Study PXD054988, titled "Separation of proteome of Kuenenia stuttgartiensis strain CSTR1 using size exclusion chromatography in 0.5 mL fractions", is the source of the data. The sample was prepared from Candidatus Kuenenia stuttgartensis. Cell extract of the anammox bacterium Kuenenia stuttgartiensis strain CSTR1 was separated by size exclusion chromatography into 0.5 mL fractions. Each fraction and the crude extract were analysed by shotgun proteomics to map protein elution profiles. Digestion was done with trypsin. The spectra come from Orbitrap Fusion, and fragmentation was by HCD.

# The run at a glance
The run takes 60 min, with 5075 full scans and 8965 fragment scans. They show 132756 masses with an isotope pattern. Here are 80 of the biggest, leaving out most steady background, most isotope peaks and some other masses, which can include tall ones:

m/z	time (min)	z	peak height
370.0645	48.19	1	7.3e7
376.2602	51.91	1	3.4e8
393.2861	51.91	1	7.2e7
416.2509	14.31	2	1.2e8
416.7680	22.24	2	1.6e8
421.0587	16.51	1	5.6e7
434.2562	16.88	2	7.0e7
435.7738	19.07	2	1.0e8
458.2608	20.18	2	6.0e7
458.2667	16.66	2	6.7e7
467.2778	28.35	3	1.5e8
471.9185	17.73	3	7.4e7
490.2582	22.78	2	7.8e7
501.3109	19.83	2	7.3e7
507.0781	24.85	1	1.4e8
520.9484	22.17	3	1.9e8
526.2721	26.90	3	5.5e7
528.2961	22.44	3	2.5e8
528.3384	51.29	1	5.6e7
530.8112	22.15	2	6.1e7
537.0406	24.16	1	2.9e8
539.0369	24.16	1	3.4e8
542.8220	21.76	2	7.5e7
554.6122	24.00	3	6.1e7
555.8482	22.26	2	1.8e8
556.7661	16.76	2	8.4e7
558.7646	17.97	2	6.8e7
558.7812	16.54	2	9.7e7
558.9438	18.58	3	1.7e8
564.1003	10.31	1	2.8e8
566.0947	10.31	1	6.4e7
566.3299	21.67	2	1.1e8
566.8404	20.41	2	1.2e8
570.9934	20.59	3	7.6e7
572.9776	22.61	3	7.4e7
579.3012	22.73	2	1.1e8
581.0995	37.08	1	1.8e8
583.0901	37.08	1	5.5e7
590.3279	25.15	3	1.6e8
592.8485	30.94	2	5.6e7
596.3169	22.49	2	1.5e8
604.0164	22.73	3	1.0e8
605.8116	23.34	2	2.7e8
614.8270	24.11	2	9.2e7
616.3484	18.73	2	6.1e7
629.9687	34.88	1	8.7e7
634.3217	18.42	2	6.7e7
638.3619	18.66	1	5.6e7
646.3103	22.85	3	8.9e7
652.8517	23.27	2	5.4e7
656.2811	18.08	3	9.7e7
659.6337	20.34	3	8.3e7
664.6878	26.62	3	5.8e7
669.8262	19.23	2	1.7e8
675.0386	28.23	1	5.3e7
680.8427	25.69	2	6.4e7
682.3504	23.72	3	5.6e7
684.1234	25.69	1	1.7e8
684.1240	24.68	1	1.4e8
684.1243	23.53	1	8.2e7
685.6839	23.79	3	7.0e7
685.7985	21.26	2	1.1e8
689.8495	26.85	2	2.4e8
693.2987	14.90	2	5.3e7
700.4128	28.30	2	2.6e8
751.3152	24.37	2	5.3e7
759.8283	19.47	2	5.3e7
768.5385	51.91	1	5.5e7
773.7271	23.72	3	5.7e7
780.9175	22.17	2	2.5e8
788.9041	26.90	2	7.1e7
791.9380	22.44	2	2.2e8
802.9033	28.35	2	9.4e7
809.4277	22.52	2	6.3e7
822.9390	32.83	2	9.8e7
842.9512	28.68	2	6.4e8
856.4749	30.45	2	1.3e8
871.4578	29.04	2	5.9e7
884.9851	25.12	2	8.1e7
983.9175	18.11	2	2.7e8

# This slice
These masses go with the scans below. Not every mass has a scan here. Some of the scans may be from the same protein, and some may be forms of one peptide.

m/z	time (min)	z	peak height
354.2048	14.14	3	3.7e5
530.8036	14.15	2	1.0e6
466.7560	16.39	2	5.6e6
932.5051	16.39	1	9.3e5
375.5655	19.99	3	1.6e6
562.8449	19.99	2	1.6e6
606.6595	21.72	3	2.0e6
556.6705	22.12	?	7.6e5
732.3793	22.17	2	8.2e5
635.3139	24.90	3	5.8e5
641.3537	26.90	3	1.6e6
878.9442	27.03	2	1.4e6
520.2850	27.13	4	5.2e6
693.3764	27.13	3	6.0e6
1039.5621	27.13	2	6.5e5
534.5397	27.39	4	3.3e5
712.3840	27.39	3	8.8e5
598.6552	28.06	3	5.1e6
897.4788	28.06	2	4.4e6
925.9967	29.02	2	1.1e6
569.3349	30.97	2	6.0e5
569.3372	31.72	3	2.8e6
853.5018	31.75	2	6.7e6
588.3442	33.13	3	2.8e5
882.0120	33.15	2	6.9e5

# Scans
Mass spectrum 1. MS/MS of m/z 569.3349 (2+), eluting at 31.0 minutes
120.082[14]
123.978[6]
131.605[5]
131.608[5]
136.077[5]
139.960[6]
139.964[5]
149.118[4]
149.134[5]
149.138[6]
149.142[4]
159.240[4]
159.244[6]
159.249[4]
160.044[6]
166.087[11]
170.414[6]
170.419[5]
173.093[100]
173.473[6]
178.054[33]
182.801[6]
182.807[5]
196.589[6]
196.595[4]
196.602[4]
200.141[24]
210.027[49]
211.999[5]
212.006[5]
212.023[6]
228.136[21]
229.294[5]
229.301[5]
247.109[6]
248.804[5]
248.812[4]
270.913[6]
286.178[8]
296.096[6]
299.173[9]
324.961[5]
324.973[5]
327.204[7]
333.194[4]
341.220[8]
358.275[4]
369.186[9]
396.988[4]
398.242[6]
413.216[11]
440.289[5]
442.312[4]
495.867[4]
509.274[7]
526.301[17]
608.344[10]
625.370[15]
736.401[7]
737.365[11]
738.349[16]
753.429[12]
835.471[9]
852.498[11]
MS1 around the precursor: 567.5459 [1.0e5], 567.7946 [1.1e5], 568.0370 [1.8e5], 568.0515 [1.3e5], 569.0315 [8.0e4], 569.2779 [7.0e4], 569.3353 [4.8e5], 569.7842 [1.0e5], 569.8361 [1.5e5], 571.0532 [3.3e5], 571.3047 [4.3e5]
Labelled peaks: 173.093 -> y2; 200.141 -> a2; 228.136 -> b2; 286.178 -> y3; 299.173 -> internal-IGQ; 327.204 -> internal-VQV; 341.220 -> internal-QIV; 398.242 -> internal-GQIV; 413.216 -> b4; 440.289 -> internal-IVQV; 509.274 -> b5-NH3; 526.301 -> b5; 608.344 -> b6-NH3; 625.370 -> b6; 736.401 -> b7-NH3; 753.429 -> b7; 835.471 -> b8-NH3; 852.498 -> b8
Sequence: NIGQIVQVIGP [99%]
Source protein: ATP synthase subunit beta (atpD, Q1Q3H0, Kuenenia stuttgartiensis)

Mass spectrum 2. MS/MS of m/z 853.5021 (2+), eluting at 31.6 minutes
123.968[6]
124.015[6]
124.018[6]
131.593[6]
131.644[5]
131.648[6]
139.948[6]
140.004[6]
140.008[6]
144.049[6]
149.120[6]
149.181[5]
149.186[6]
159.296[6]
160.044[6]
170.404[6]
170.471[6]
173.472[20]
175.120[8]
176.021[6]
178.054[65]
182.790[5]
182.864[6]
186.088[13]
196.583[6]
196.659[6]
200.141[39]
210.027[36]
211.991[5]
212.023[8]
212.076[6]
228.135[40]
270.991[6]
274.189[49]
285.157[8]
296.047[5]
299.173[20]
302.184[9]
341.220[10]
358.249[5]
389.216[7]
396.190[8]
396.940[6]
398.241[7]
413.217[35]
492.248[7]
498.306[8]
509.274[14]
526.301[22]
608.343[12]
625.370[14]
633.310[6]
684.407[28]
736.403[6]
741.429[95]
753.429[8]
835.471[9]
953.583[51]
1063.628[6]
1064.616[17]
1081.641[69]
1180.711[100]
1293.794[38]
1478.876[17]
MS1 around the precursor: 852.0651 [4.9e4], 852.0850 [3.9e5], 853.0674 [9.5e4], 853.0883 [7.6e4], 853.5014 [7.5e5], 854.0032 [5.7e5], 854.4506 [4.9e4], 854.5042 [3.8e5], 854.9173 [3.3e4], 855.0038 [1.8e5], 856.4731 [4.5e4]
Against scan 1, this peptide measures about 568.33 Da heavier. Recurring here: that scan's b2, b4, b5, b6 and b7. Shifted by that mass: scan 1's y2 to 741.429 (y7 here).
Labelled peaks: 175.120 -> y1; 186.088 -> internal-GQ; 200.141 -> a2; 228.135 -> b2; 274.189 -> y2; 285.157 -> b3; 299.173 -> internal-IGQ; 341.220 -> internal-QIV; 389.216 -> y3; 396.190 -> b4-NH3; 398.241 -> internal-GQIV; 413.217 -> b4; 498.306 -> a5; 509.274 -> b5-NH3; 526.301 -> b5; 608.343 -> b6-NH3; 625.370 -> b6; 684.407 -> y6; 736.403 -> b7-NH3; 741.429 -> y7; 753.429 -> b7; 835.471 -> b8-NH3; 953.583 -> y9; 1063.628 -> y10-H2O; 1064.616 -> y10-NH3; 1081.641 -> y10; 1180.711 -> y11; 1293.794 -> y12; 1478.876 -> y14
Sequence: NIGQIVQVIGPVVDVR [99%]
Source protein: ATP synthase subunit beta (atpD, Q1Q3H0, Kuenenia stuttgartiensis)

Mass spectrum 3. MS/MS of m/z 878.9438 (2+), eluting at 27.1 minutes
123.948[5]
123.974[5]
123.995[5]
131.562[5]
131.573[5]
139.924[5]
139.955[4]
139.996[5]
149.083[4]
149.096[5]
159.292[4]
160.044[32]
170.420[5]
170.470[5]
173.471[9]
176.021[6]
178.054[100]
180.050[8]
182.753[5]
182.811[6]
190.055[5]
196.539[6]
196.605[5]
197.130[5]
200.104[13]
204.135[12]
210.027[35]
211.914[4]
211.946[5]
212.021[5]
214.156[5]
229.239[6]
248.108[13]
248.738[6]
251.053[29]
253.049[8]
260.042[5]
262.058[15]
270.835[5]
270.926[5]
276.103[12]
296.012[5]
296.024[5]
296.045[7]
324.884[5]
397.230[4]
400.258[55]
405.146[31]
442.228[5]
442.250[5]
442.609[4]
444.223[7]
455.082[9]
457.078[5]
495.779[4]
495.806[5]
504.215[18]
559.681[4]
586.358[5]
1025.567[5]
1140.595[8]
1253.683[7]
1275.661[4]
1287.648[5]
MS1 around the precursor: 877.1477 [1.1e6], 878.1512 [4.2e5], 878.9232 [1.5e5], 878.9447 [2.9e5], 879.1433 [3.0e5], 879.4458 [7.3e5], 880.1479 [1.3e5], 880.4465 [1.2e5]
Labelled peaks: 204.135 -> y2; 248.108 -> a2; 276.103 -> b2; 400.258 -> y4; 405.146 -> b3; 504.215 -> b4; 586.358 -> y6; 1025.567 -> y11; 1140.595 -> y12; 1253.683 -> y13
Sequence: [Carbamidomethyl]-SMEVLDDGGPISVPVGK [70%]
Source protein: ATP synthase subunit beta (atpD, Q1Q3H0, Kuenenia stuttgartiensis), if the peptide is right

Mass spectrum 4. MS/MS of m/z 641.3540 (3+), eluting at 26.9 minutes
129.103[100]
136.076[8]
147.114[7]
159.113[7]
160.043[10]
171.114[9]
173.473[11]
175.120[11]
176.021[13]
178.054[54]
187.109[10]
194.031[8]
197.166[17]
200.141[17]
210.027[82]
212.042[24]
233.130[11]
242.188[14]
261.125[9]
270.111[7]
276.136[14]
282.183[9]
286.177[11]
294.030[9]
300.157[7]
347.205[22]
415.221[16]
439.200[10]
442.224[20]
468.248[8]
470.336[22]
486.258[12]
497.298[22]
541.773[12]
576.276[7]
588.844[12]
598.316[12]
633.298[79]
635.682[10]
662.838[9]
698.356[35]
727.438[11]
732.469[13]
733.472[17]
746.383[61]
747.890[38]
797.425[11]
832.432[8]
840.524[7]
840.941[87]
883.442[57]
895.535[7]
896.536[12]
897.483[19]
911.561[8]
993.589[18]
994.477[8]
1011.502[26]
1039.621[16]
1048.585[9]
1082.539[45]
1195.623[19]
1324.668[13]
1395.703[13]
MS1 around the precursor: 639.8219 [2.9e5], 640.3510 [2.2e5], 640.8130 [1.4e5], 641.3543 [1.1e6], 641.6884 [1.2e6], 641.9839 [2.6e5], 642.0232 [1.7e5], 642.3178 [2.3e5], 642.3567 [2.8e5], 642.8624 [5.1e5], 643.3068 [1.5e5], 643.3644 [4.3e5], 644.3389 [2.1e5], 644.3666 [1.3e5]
Labelled peaks: 159.113 -> internal-SV-CO; 171.114 -> internal-VA; 175.120 -> y1; 187.109 -> internal-SV; 242.188 -> b2; 286.177 -> internal-SVV; 300.157 -> internal-VAE; 347.205 -> y3; 442.224 -> y8++; 541.773 -> y10++; 576.276 -> y5; 588.844 -> b11++; 598.316 -> y11++; 633.298 -> y6; 635.682 -> precursor-NH3+++; 662.838 -> y12++; 698.356 -> y13++; 727.438 -> b7; 746.383 -> y7; 747.890 -> y14++; 797.425 -> y15++; 832.432 -> y16-NH3++; 840.524 -> b8; 840.941 -> y16++; 883.442 -> y8; 897.483 -> y17++; 911.561 -> b9; 994.477 -> y9-NH3; 1011.502 -> y9; 1039.621 -> b10; 1082.539 -> y10; 1195.623 -> y11; 1324.668 -> y12; 1395.703 -> y13
Sequence: KISVVAEIAQHLGNDTAR [99%]
Source protein: ATP synthase subunit beta (atpD, Q1Q3H0, Kuenenia stuttgartiensis)

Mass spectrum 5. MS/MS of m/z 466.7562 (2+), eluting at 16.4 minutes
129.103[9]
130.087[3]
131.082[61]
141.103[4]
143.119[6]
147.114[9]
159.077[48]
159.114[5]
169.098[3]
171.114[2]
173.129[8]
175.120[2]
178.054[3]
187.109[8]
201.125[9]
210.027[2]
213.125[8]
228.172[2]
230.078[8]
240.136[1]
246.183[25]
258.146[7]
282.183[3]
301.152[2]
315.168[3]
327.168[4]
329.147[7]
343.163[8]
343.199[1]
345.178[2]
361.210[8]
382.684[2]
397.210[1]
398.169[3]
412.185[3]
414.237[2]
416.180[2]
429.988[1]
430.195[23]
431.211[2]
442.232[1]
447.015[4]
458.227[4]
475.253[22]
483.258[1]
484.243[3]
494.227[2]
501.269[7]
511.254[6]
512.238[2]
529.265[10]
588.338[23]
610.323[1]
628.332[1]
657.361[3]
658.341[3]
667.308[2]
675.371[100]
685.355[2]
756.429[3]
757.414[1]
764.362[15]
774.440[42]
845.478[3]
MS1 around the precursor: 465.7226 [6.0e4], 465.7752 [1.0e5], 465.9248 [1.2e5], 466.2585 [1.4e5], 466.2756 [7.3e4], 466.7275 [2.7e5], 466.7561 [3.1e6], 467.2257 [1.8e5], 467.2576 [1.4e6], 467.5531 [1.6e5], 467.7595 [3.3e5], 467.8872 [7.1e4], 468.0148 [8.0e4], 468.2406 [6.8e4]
Labelled peaks: 129.103 -> y1-H2O; 130.087 -> y1-NH3; 131.082 -> a2; 143.119 -> internal-AV-CO; 147.114 -> y1; 159.077 -> b2; 159.114 -> internal-VS-CO; 169.098 -> internal-VS-H2O; 171.114 -> internal-AV; 173.129 -> internal-SI-CO; 187.109 -> internal-VS; 201.125 -> internal-SI; 228.172 -> y2-H2O; 230.078 -> internal-ND; 240.136 -> b3-H2O; 246.183 -> y2; 258.146 -> b3; 315.168 -> internal-SIN; 327.168 -> b4-H2O; 329.147 -> internal-NDV; 343.163 -> internal-IND; 343.199 -> y3-H2O; 345.178 -> b4; 361.210 -> y3; 414.237 -> y8-H2O++; 430.195 -> internal-SIND; 442.232 -> internal-INDV; 458.227 -> y4-NH3; 475.253 -> y4; 588.338 -> y5; 657.361 -> y6-H2O; 658.341 -> y6-NH3; 675.371 -> y6; 756.429 -> y7-H2O; 757.414 -> y7-NH3; 774.440 -> y7; 845.478 -> y8
Sequence: SAVSINDVK [99%]
Source protein: ATP synthase subunit beta (atpD, Q1Q3H0, Kuenenia stuttgartiensis)

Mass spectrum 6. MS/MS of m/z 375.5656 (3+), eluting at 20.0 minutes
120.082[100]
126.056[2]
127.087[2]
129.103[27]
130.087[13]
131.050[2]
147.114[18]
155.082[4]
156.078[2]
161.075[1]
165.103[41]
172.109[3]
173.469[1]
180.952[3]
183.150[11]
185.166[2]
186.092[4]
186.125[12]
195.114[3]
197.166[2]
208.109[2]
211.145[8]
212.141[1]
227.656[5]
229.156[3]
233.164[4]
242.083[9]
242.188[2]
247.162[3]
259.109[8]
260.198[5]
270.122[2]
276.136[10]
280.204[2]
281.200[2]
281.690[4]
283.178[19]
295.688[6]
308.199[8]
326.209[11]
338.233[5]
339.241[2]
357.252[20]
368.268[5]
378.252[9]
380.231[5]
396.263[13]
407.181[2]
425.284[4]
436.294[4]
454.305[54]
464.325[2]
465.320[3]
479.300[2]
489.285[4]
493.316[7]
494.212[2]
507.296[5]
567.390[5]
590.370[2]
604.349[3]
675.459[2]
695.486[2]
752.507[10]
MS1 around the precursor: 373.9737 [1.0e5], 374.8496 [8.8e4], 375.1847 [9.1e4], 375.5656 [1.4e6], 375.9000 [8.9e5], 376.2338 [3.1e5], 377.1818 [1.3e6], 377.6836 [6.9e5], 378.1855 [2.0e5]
Labelled peaks: 120.082 -> Imm-F; 127.087 -> internal-PG-CO; 129.103 -> y1-H2O; 130.087 -> y1-NH3; 147.114 -> y1; 155.082 -> internal-PG; 183.150 -> internal-LP-CO; 186.125 -> internal-GK; 195.114 -> internal-PP; 211.145 -> internal-LP; 227.656 -> y4++; 242.188 -> y2-H2O; 259.109 -> b2-NH3; 260.198 -> y2; 276.136 -> b2; 283.178 -> internal-PGK; 308.199 -> internal-LPP; 339.241 -> y3-H2O; 357.252 -> y3; 396.263 -> internal-PGKL; 425.284 -> y8++; 436.294 -> y4-H2O; 454.305 -> y4; 493.316 -> internal-PGKLP; 567.390 -> y5; 590.370 -> internal-PGKLPP; 695.486 -> y6; 752.507 -> y7
Sequence: FQPGKLPPIK [99%]
Source protein: ATP synthase subunit beta (atpD, Q1Q3H0, Kuenenia stuttgartiensis)

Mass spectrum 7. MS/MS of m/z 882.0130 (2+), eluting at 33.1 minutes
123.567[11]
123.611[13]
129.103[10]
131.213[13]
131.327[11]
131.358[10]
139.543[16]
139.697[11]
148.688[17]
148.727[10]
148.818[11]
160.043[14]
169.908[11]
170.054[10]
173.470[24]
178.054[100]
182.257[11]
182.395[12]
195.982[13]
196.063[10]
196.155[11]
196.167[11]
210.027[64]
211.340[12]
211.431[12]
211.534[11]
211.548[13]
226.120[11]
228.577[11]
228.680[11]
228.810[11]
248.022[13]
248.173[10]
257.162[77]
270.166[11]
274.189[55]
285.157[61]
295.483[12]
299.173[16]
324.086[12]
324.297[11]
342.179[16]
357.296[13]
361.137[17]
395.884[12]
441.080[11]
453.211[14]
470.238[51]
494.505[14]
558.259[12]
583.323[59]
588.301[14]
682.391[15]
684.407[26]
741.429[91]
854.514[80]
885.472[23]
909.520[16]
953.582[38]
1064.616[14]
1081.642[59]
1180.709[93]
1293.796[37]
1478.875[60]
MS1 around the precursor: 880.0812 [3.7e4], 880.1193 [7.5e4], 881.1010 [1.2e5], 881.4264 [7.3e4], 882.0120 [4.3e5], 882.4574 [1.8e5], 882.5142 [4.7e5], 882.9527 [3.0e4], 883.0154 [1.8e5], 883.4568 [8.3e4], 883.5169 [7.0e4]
Relative to scan 2, this peptide measures about 57.02 Da heavier. Shared peaks include scan 2's y2, y6, y7, y9, y10, y11, y12 and y14. Moved by the same mass: that scan's b2 to 285.157, b3 to 342.179, b4 to 470.238, b5 to 583.323, b6 to 682.391.
Labelled peaks: 257.162 -> a2; 274.189 -> y2; 285.157 -> b2; 299.173 -> internal-IGQ; 342.179 -> b3; 453.211 -> b4-NH3; 470.238 -> b4; 583.323 -> b5; 682.391 -> b6; 684.407 -> y6; 741.429 -> y7; 854.514 -> y8; 909.520 -> b8; 953.582 -> y9; 1064.616 -> y10-NH3; 1081.642 -> y10; 1180.709 -> y11; 1293.796 -> y12; 1478.875 -> y14
Sequence: [Carbamidomethyl]-NIGQIVQVIGPVVDVR [60%]
Source protein: ATP synthase subunit beta (atpD, Q1Q3H0, Kuenenia stuttgartiensis), if the peptide is right

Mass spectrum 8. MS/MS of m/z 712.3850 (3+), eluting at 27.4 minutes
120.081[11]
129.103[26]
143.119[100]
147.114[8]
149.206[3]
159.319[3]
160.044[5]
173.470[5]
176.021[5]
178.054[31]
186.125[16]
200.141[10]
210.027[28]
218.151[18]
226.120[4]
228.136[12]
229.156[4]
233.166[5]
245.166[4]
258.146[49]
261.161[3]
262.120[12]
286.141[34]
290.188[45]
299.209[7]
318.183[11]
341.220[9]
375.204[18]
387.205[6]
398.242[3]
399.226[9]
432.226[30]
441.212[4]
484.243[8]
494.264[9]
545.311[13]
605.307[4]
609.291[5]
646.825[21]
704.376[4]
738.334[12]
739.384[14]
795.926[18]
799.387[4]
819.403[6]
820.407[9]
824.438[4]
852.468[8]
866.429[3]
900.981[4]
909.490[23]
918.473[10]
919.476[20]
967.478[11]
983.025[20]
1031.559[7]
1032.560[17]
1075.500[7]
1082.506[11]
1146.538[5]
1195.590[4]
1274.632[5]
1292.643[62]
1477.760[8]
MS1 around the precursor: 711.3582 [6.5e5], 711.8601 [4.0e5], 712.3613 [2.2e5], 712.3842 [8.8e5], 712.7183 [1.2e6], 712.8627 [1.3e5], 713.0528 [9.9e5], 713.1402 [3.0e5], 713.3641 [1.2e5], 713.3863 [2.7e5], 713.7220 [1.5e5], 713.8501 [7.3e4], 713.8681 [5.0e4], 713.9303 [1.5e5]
Labelled peaks: 120.081 -> Imm-F; 129.103 -> y1-H2O; 143.119 -> a1; 147.114 -> y1; 186.125 -> internal-GK; 200.141 -> y2-H2O; 218.151 -> y2; 228.136 -> internal-NL; 258.146 -> internal-KE; 262.120 -> internal-FN; 290.188 -> a2; 299.209 -> internal-LGK; 318.183 -> b2; 341.220 -> internal-NLL; 375.204 -> internal-FNL; 398.242 -> internal-NLLG; 432.226 -> b3; 484.243 -> y8++; 494.264 -> y4; 545.311 -> b4; 609.291 -> y5; 646.825 -> y11++; 738.334 -> y6; 739.384 -> y13++; 795.926 -> y14++; 852.468 -> y15++; 866.429 -> y7; 900.981 -> y16-NH3++; 909.490 -> y16++; 967.478 -> y8; 983.025 -> y17++; 1082.506 -> y9; 1195.590 -> y10; 1274.632 -> y11-H2O; 1292.643 -> y11; 1477.760 -> y13
Sequence: [Carbamidomethyl]-IFNLLGKPIDTKEDFEAK [85%]
Source protein: ATP synthase subunit beta (atpD, Q1Q3H0, Kuenenia stuttgartiensis)

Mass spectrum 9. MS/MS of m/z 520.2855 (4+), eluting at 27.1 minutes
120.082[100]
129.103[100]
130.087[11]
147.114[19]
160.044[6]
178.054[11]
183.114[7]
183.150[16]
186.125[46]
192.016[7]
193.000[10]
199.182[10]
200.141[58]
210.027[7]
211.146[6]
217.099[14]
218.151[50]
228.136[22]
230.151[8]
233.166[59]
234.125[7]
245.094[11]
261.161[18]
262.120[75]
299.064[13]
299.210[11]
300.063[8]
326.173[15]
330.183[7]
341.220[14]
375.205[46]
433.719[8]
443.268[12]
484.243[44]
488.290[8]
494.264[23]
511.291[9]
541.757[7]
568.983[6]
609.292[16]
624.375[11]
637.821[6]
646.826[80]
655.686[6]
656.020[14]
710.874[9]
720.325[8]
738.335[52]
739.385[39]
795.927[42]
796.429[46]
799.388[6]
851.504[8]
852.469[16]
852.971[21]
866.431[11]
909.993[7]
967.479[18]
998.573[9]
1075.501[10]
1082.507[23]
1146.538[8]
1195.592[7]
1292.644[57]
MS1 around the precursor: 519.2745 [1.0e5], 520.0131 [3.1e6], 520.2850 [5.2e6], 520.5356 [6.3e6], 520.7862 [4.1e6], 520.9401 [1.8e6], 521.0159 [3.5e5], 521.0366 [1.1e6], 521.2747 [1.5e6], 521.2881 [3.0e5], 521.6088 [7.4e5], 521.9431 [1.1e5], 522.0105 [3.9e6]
Compared with scan 8, this peptide measures about 57.02 Da lighter. Shared peaks include that scan's y8++, y9, y10, y11, y11++, y13++, y14++ and y15++. Shifted by that mass: that scan's b2 to 261.161, b3 to 375.205, b4 to 488.290.
Labelled peaks: 120.082 -> Imm-F; 129.103 -> y1-H2O; 130.087 -> y1-NH3; 147.114 -> y1; 183.150 -> internal-PI-CO; 186.125 -> internal-GK; 200.141 -> y2-H2O; 211.146 -> internal-PI; 218.151 -> y2; 228.136 -> internal-NL; 230.151 -> internal-TK; 233.166 -> a2; 234.125 -> internal-FN-CO; 261.161 -> b2; 262.120 -> internal-FN; 299.210 -> internal-LGK; 326.173 -> internal-PID; 341.220 -> internal-NLL; 375.205 -> b3; 433.719 -> y7++; 484.243 -> y8++; 488.290 -> b4; 494.264 -> y4; 541.757 -> y9++; 609.292 -> y5; 637.821 -> y11-H2O++; 646.826 -> y11++; 655.686 -> y17+++; 656.020 -> y17+++ iso1; 710.874 -> y12++; 720.325 -> y6-H2O; 738.335 -> y6; 739.385 -> y13++; 795.927 -> y14++; 796.429 -> y14++ iso1; 852.469 -> y15++; 852.971 -> y15++ iso1; 866.431 -> y7; 967.479 -> y8; 1082.507 -> y9; 1195.592 -> y10; 1292.644 -> y11
Sequence: IFNLLGKPIDTKEDFEAK [99%]
Source protein: ATP synthase subunit beta (atpD, Q1Q3H0, Kuenenia stuttgartiensis)

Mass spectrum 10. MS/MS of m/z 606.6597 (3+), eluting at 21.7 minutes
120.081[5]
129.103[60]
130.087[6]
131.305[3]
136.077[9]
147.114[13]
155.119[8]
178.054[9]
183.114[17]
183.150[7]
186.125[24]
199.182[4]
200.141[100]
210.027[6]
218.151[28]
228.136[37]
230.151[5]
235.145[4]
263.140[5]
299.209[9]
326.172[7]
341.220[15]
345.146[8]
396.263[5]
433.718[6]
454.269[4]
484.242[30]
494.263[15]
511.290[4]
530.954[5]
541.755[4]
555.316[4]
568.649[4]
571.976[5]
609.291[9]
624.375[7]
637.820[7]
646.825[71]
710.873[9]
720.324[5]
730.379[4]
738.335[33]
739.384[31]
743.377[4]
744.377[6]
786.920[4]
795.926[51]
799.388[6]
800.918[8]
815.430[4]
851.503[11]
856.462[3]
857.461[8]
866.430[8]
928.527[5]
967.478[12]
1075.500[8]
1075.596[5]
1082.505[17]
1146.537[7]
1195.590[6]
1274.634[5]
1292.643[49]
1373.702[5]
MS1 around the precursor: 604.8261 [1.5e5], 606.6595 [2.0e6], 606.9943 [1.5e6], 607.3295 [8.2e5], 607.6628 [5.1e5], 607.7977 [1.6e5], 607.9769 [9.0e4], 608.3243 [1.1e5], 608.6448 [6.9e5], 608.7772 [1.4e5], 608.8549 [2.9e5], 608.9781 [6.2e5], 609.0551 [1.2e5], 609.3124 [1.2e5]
Relative to scan 9, this peptide measures about 260.16 Da lighter. Shared peaks include that scan's y9, y9++, y10, y11, y11++, y12++, y13++ and y14++. Shifted by that mass: that scan's b4 to 228.136 (b2 here).
Labelled peaks: 120.081 -> Imm-F; 129.103 -> y1-H2O; 130.087 -> y1-NH3; 147.114 -> y1; 186.125 -> internal-GK; 200.141 -> a2; 218.151 -> y2; 228.136 -> b2; 230.151 -> internal-TK; 299.209 -> internal-LGK; 326.172 -> internal-PID; 341.220 -> b3; 396.263 -> internal-LGKP; 433.718 -> y7++; 454.269 -> internal-KPID; 484.242 -> y8++; 494.263 -> y4; 530.954 -> y14+++; 541.755 -> y9++; 555.316 -> internal-PIDTK; 568.649 -> y15+++; 609.291 -> y5; 637.820 -> y11-H2O++; 646.825 -> y11++; 710.873 -> y12++; 720.324 -> y6-H2O; 730.379 -> y13-H2O++; 738.335 -> y6; 739.384 -> y13++; 786.920 -> y14-H2O++; 795.926 -> y14++; 800.918 -> b14++; 851.503 -> b8; 866.430 -> y7; 967.478 -> y8; 1082.505 -> y9; 1195.590 -> y10; 1274.634 -> y11-H2O; 1292.643 -> y11
Sequence: NLLGKPIDTKEDFEAK [99%]
Source protein: ATP synthase subunit beta (atpD, Q1Q3H0, Kuenenia stuttgartiensis)

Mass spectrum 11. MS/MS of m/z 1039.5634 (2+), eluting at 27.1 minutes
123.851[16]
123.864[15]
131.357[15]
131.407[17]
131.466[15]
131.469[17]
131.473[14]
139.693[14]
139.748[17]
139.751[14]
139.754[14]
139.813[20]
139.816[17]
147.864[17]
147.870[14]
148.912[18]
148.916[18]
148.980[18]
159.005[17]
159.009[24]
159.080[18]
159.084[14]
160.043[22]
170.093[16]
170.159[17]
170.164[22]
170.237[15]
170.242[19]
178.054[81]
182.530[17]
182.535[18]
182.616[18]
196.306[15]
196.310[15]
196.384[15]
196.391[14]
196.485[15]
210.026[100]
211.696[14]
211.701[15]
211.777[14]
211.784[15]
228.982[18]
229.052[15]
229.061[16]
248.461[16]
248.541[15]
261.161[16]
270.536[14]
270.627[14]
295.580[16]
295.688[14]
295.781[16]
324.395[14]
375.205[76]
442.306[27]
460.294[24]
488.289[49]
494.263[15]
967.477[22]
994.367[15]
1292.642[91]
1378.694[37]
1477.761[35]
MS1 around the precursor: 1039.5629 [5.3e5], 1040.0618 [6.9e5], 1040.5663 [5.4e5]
Same neutral mass as scan 9, in a different charge state and at about the same time. Shared peaks include that scan's b2, b3, b4, y4, y8 and y11.
Labelled peaks: 261.161 -> b2; 375.205 -> b3; 460.294 -> a4; 488.289 -> b4; 494.263 -> y4; 967.477 -> y8; 1292.642 -> y11; 1477.761 -> y13
Sequence: IFNLLGKPIDTKEDFEAK [90%]
Source protein: ATP synthase subunit beta (atpD, Q1Q3H0, Kuenenia stuttgartiensis)

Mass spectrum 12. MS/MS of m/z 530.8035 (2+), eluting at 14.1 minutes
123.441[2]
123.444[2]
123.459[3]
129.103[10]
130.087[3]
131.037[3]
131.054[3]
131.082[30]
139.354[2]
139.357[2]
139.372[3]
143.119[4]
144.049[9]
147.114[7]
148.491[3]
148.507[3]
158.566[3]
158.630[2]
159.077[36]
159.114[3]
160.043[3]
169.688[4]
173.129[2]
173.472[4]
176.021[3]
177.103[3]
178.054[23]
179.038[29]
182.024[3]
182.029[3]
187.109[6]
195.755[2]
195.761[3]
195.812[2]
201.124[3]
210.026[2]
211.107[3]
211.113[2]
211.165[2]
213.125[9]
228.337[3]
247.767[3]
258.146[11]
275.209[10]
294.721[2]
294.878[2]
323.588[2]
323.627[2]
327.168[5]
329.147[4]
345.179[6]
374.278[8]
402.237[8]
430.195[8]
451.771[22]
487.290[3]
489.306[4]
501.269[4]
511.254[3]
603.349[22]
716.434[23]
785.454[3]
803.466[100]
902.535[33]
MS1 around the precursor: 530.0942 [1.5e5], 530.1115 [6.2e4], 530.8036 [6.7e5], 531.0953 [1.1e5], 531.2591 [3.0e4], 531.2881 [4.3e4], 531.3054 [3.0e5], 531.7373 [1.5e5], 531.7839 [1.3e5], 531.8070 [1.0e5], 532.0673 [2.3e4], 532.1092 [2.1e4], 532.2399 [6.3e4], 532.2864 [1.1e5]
Compared with scan 5, this peptide measures about 128.09 Da heavier. Recurring here: scan 5's b2, b3, b4 and y1. Shifted by that mass: scan 5's y2 to 374.278 (y3 here), y3 to 489.306 (y4 here), y4 to 603.349 (y5 here), y5 to 716.434 (y6 here), y6 to 803.466 (y7 here).
Labelled peaks: 129.103 -> y1-H2O; 130.087 -> y1-NH3; 131.082 -> a2; 147.114 -> y1; 159.077 -> b2; 159.114 -> internal-VS-CO; 173.129 -> internal-SI-CO; 187.109 -> internal-VS; 201.124 -> internal-SI; 258.146 -> b3; 275.209 -> y2; 327.168 -> b4-H2O; 329.147 -> internal-NDV; 345.179 -> b4; 374.278 -> y3; 402.237 -> y7++; 430.195 -> internal-SIND; 451.771 -> y8++; 487.290 -> y9++; 489.306 -> y4; 603.349 -> y5; 716.434 -> y6; 785.454 -> y7-H2O; 803.466 -> y7; 902.535 -> y8
Sequence: SAVSINDVKK [99%]
Source protein: ATP synthase subunit beta (atpD, Q1Q3H0, Kuenenia stuttgartiensis)

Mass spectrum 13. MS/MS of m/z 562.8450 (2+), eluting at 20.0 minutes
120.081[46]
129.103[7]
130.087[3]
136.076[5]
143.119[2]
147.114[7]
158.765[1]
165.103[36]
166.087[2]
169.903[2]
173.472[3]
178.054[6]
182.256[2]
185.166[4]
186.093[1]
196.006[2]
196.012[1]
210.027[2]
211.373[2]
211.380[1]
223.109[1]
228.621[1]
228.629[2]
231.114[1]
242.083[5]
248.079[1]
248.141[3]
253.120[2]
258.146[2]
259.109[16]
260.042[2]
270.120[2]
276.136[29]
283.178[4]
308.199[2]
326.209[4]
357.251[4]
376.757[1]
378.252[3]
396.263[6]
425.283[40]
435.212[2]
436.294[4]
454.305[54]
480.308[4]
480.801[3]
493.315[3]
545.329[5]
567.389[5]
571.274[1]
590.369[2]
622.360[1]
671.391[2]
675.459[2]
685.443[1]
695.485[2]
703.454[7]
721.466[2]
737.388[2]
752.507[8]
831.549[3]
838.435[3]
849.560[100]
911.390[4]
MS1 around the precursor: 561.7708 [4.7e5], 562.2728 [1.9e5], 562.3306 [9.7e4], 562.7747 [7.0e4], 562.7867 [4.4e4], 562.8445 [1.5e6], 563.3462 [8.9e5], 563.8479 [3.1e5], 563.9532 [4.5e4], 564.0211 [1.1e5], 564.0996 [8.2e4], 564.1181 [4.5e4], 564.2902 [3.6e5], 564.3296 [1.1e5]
The same neutral mass as scan 6, at another charge and at about the same time. Shared peaks include scan 6's b2, y1, y3, y4, y5, y6, y7 and y8++.
Labelled peaks: 120.081 -> Imm-F; 129.103 -> y1-H2O; 130.087 -> y1-NH3; 147.114 -> y1; 248.141 -> a2; 259.109 -> b2-NH3; 276.136 -> b2; 283.178 -> internal-PGK; 308.199 -> internal-LPP; 357.251 -> y3; 376.757 -> y7++; 396.263 -> internal-PGKL; 425.283 -> y8++; 436.294 -> y4-H2O; 454.305 -> y4; 480.801 -> y9-NH3++; 493.315 -> internal-PGKLP; 567.389 -> y5; 590.369 -> internal-PGKLPP; 671.391 -> b6; 695.485 -> y6; 752.507 -> y7; 849.560 -> y8
Sequence: FQPGKLPPIK [99%]
Source protein: ATP synthase subunit beta (atpD, Q1Q3H0, Kuenenia stuttgartiensis)

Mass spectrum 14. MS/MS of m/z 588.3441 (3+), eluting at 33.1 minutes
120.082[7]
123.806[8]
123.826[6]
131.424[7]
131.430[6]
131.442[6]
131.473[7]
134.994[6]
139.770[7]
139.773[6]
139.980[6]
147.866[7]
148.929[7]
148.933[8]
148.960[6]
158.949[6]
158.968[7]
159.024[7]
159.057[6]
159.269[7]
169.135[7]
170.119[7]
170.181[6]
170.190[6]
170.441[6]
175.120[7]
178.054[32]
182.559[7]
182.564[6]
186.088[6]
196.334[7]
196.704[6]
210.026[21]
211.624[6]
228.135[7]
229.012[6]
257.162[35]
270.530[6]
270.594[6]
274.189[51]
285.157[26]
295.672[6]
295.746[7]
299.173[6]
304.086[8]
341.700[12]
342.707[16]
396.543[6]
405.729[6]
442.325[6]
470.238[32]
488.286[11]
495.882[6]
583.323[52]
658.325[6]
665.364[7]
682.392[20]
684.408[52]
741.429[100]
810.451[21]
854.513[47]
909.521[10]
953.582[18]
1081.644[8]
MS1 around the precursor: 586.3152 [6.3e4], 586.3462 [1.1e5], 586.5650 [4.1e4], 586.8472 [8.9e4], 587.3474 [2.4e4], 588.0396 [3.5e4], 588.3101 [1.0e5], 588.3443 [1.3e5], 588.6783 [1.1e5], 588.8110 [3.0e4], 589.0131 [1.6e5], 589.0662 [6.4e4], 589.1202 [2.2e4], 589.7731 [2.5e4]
Labelled peaks: 175.120 -> y1; 186.088 -> internal-GQ; 228.135 -> internal-VQ; 257.162 -> a2; 274.189 -> y2; 285.157 -> b2; 299.173 -> internal-IGQ; 342.707 -> y6++; 470.238 -> b4; 488.286 -> y4; 583.323 -> b5; 665.364 -> b6-NH3; 682.392 -> b6; 684.408 -> y6; 741.429 -> y7; 810.451 -> b7; 854.513 -> y8; 909.521 -> b8; 953.582 -> y9; 1081.644 -> y10
Sequence: [Carbamidomethyl]-NIGQIVQVIGPVVDVR [40%]
Source protein: ATP synthase subunit beta (atpD, Q1Q3H0, Kuenenia stuttgartiensis), if the peptide is right

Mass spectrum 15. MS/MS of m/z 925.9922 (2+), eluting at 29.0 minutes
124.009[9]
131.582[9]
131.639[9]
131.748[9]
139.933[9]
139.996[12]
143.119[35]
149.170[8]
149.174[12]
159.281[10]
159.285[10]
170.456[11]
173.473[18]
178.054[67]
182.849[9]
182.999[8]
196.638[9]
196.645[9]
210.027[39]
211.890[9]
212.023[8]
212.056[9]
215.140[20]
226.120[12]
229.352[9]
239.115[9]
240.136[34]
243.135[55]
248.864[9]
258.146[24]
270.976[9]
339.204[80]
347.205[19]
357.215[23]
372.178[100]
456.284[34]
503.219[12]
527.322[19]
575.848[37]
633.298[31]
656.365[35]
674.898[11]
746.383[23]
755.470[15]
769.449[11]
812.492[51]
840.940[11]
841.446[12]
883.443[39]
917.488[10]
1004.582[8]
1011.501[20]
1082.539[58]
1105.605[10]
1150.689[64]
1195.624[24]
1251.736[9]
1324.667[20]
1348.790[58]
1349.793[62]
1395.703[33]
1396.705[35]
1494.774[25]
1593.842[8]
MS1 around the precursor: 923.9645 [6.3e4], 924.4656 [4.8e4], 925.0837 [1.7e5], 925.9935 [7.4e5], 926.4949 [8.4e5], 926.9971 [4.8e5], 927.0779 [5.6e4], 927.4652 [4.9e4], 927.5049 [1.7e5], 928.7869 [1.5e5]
Relative to scan 4, this peptide measures about 71.07 Da lighter. The peaks in common include that scan's y7, y8, y9, y10, y11, y12, y13 and y16++. Moved by the same mass: scan 4's b7 to 656.365 (b6 here), b8 to 769.449 (b7 here).
Labelled peaks: 143.119 -> a1; 215.140 -> internal-EI-CO; 240.136 -> b2-H2O; 243.135 -> internal-EI; 258.146 -> b2; 339.204 -> b3-H2O; 347.205 -> y3; 357.215 -> b3; 456.284 -> b4; 527.322 -> b5; 633.298 -> y6; 656.365 -> b6; 746.383 -> y7; 769.449 -> b7; 840.940 -> y16++; 841.446 -> y16++ iso1; 883.443 -> y8; 917.488 -> precursor-NH3++; 1011.501 -> y9; 1082.539 -> y10; 1105.605 -> b10; 1195.624 -> y11; 1324.667 -> y12; 1395.703 -> y13; 1396.705 -> y13 iso1; 1494.774 -> y14; 1593.842 -> y15
Sequence: [Carbamidomethyl]-ISVVAEIAQHLGNDTAR [85%]
Source protein: ATP synthase subunit beta (atpD, Q1Q3H0, Kuenenia stuttgartiensis)

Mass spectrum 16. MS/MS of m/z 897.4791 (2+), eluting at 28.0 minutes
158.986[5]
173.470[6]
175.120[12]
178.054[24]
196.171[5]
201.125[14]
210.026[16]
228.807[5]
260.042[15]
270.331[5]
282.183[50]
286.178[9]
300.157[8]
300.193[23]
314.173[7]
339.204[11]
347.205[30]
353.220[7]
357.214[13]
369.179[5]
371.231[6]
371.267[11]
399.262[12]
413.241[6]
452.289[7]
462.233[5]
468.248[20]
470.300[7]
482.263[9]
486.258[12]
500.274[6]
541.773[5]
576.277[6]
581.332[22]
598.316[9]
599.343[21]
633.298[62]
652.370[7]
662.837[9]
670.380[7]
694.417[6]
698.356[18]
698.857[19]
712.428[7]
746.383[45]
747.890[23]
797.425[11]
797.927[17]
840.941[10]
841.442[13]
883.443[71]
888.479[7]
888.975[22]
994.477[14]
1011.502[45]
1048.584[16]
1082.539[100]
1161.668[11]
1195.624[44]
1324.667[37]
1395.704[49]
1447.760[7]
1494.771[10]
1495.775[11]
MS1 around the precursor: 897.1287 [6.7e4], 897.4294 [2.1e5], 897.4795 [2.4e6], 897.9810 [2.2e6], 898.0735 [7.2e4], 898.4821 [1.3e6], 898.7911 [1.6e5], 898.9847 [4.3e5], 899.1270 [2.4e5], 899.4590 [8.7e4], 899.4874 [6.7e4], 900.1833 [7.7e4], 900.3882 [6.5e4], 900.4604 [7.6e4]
Against scan 15, this peptide measures about 57.03 Da lighter. Shared peaks include that scan's y8, y9, y10, y11, y12, y13, y14 and y16++. Moved by the same mass: scan 15's b2 to 201.125, b3 to 300.193, b4 to 399.262, b5 to 470.300, b6 to 599.343.
Labelled peaks: 175.120 -> y1; 201.125 -> b2; 282.183 -> b3-H2O; 286.178 -> internal-SVV; 300.157 -> internal-VAE; 300.193 -> b3; 314.173 -> internal-AEI; 347.205 -> y3; 357.214 -> internal-SVVA; 371.267 -> a4; 399.262 -> b4; 413.241 -> internal-VAEI; 452.289 -> b5-H2O; 462.233 -> y4; 470.300 -> b5; 541.773 -> y10++; 576.277 -> y5; 581.332 -> b11++; 598.316 -> y11++; 599.343 -> b6; 633.298 -> y6; 662.837 -> y12++; 694.417 -> b7-H2O; 698.356 -> y13++; 698.857 -> y13++ iso1; 712.428 -> b7; 746.383 -> y7; 747.890 -> y14++; 797.425 -> y15++; 797.927 -> y15++ iso1; 840.941 -> y16++; 841.442 -> y16++ iso1; 883.443 -> y8; 888.479 -> precursor-H2O++; 888.975 -> precursor-NH3++; 994.477 -> y9-NH3; 1011.502 -> y9; 1048.584 -> b10; 1082.539 -> y10; 1161.668 -> b11; 1195.624 -> y11; 1324.667 -> y12; 1395.704 -> y13; 1447.760 -> b14; 1494.771 -> y14; 1495.775 -> y14 iso1
Sequence: ISVVAEIAQHLGNDTAR [99%]
Source protein: ATP synthase subunit beta (atpD, Q1Q3H0, Kuenenia stuttgartiensis)

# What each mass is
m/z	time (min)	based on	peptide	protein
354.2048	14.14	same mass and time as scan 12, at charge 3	SAVSINDVKK	atpD
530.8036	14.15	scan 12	SAVSINDVKK	atpD
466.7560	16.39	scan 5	SAVSINDVK	atpD
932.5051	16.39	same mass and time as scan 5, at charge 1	SAVSINDVK	atpD
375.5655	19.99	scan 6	FQPGKLPPIK	atpD
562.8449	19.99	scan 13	FQPGKLPPIK	atpD
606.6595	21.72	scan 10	NLLGKPIDTKEDFEAK	atpD
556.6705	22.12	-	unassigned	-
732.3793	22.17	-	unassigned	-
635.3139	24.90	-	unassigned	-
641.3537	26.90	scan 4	KISVVAEIAQHLGNDTAR	atpD
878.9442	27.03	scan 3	[Carbamidomethyl]-SMEVLDDGGPISVPVGK (uncertain)	atpD, if the peptide is right
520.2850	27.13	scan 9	IFNLLGKPIDTKEDFEAK	atpD
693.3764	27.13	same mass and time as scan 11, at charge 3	IFNLLGKPIDTKEDFEAK	atpD
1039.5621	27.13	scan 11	IFNLLGKPIDTKEDFEAK	atpD
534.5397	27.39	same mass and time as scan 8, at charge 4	[Carbamidomethyl]-IFNLLGKPIDTKEDFEAK	atpD
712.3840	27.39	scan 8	[Carbamidomethyl]-IFNLLGKPIDTKEDFEAK	atpD
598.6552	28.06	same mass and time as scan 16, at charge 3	ISVVAEIAQHLGNDTAR	atpD
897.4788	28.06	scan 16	ISVVAEIAQHLGNDTAR	atpD
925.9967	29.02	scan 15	[Carbamidomethyl]-ISVVAEIAQHLGNDTAR	atpD
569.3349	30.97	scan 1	NIGQIVQVIGP	atpD
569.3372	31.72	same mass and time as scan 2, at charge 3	NIGQIVQVIGPVVDVR	atpD
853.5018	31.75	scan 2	NIGQIVQVIGPVVDVR	atpD
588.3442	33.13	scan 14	[Carbamidomethyl]-NIGQIVQVIGPVVDVR (only a guess)	atpD, if the peptide is right
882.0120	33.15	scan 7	[Carbamidomethyl]-NIGQIVQVIGPVVDVR (uncertain)	atpD, if the peptide is right

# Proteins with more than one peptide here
- Scans 1, 2, 4, 5, 6, 8, 9, 10, 11, 12, 13, 15 and 16: 9 peptides of ATP synthase subunit beta (atpD, Q1Q3H0, Kuenenia stuttgartiensis). These scans cover residues 8-61 and 96-113 of its 471 residues. Scans 3, 7 and 14 may belong here too.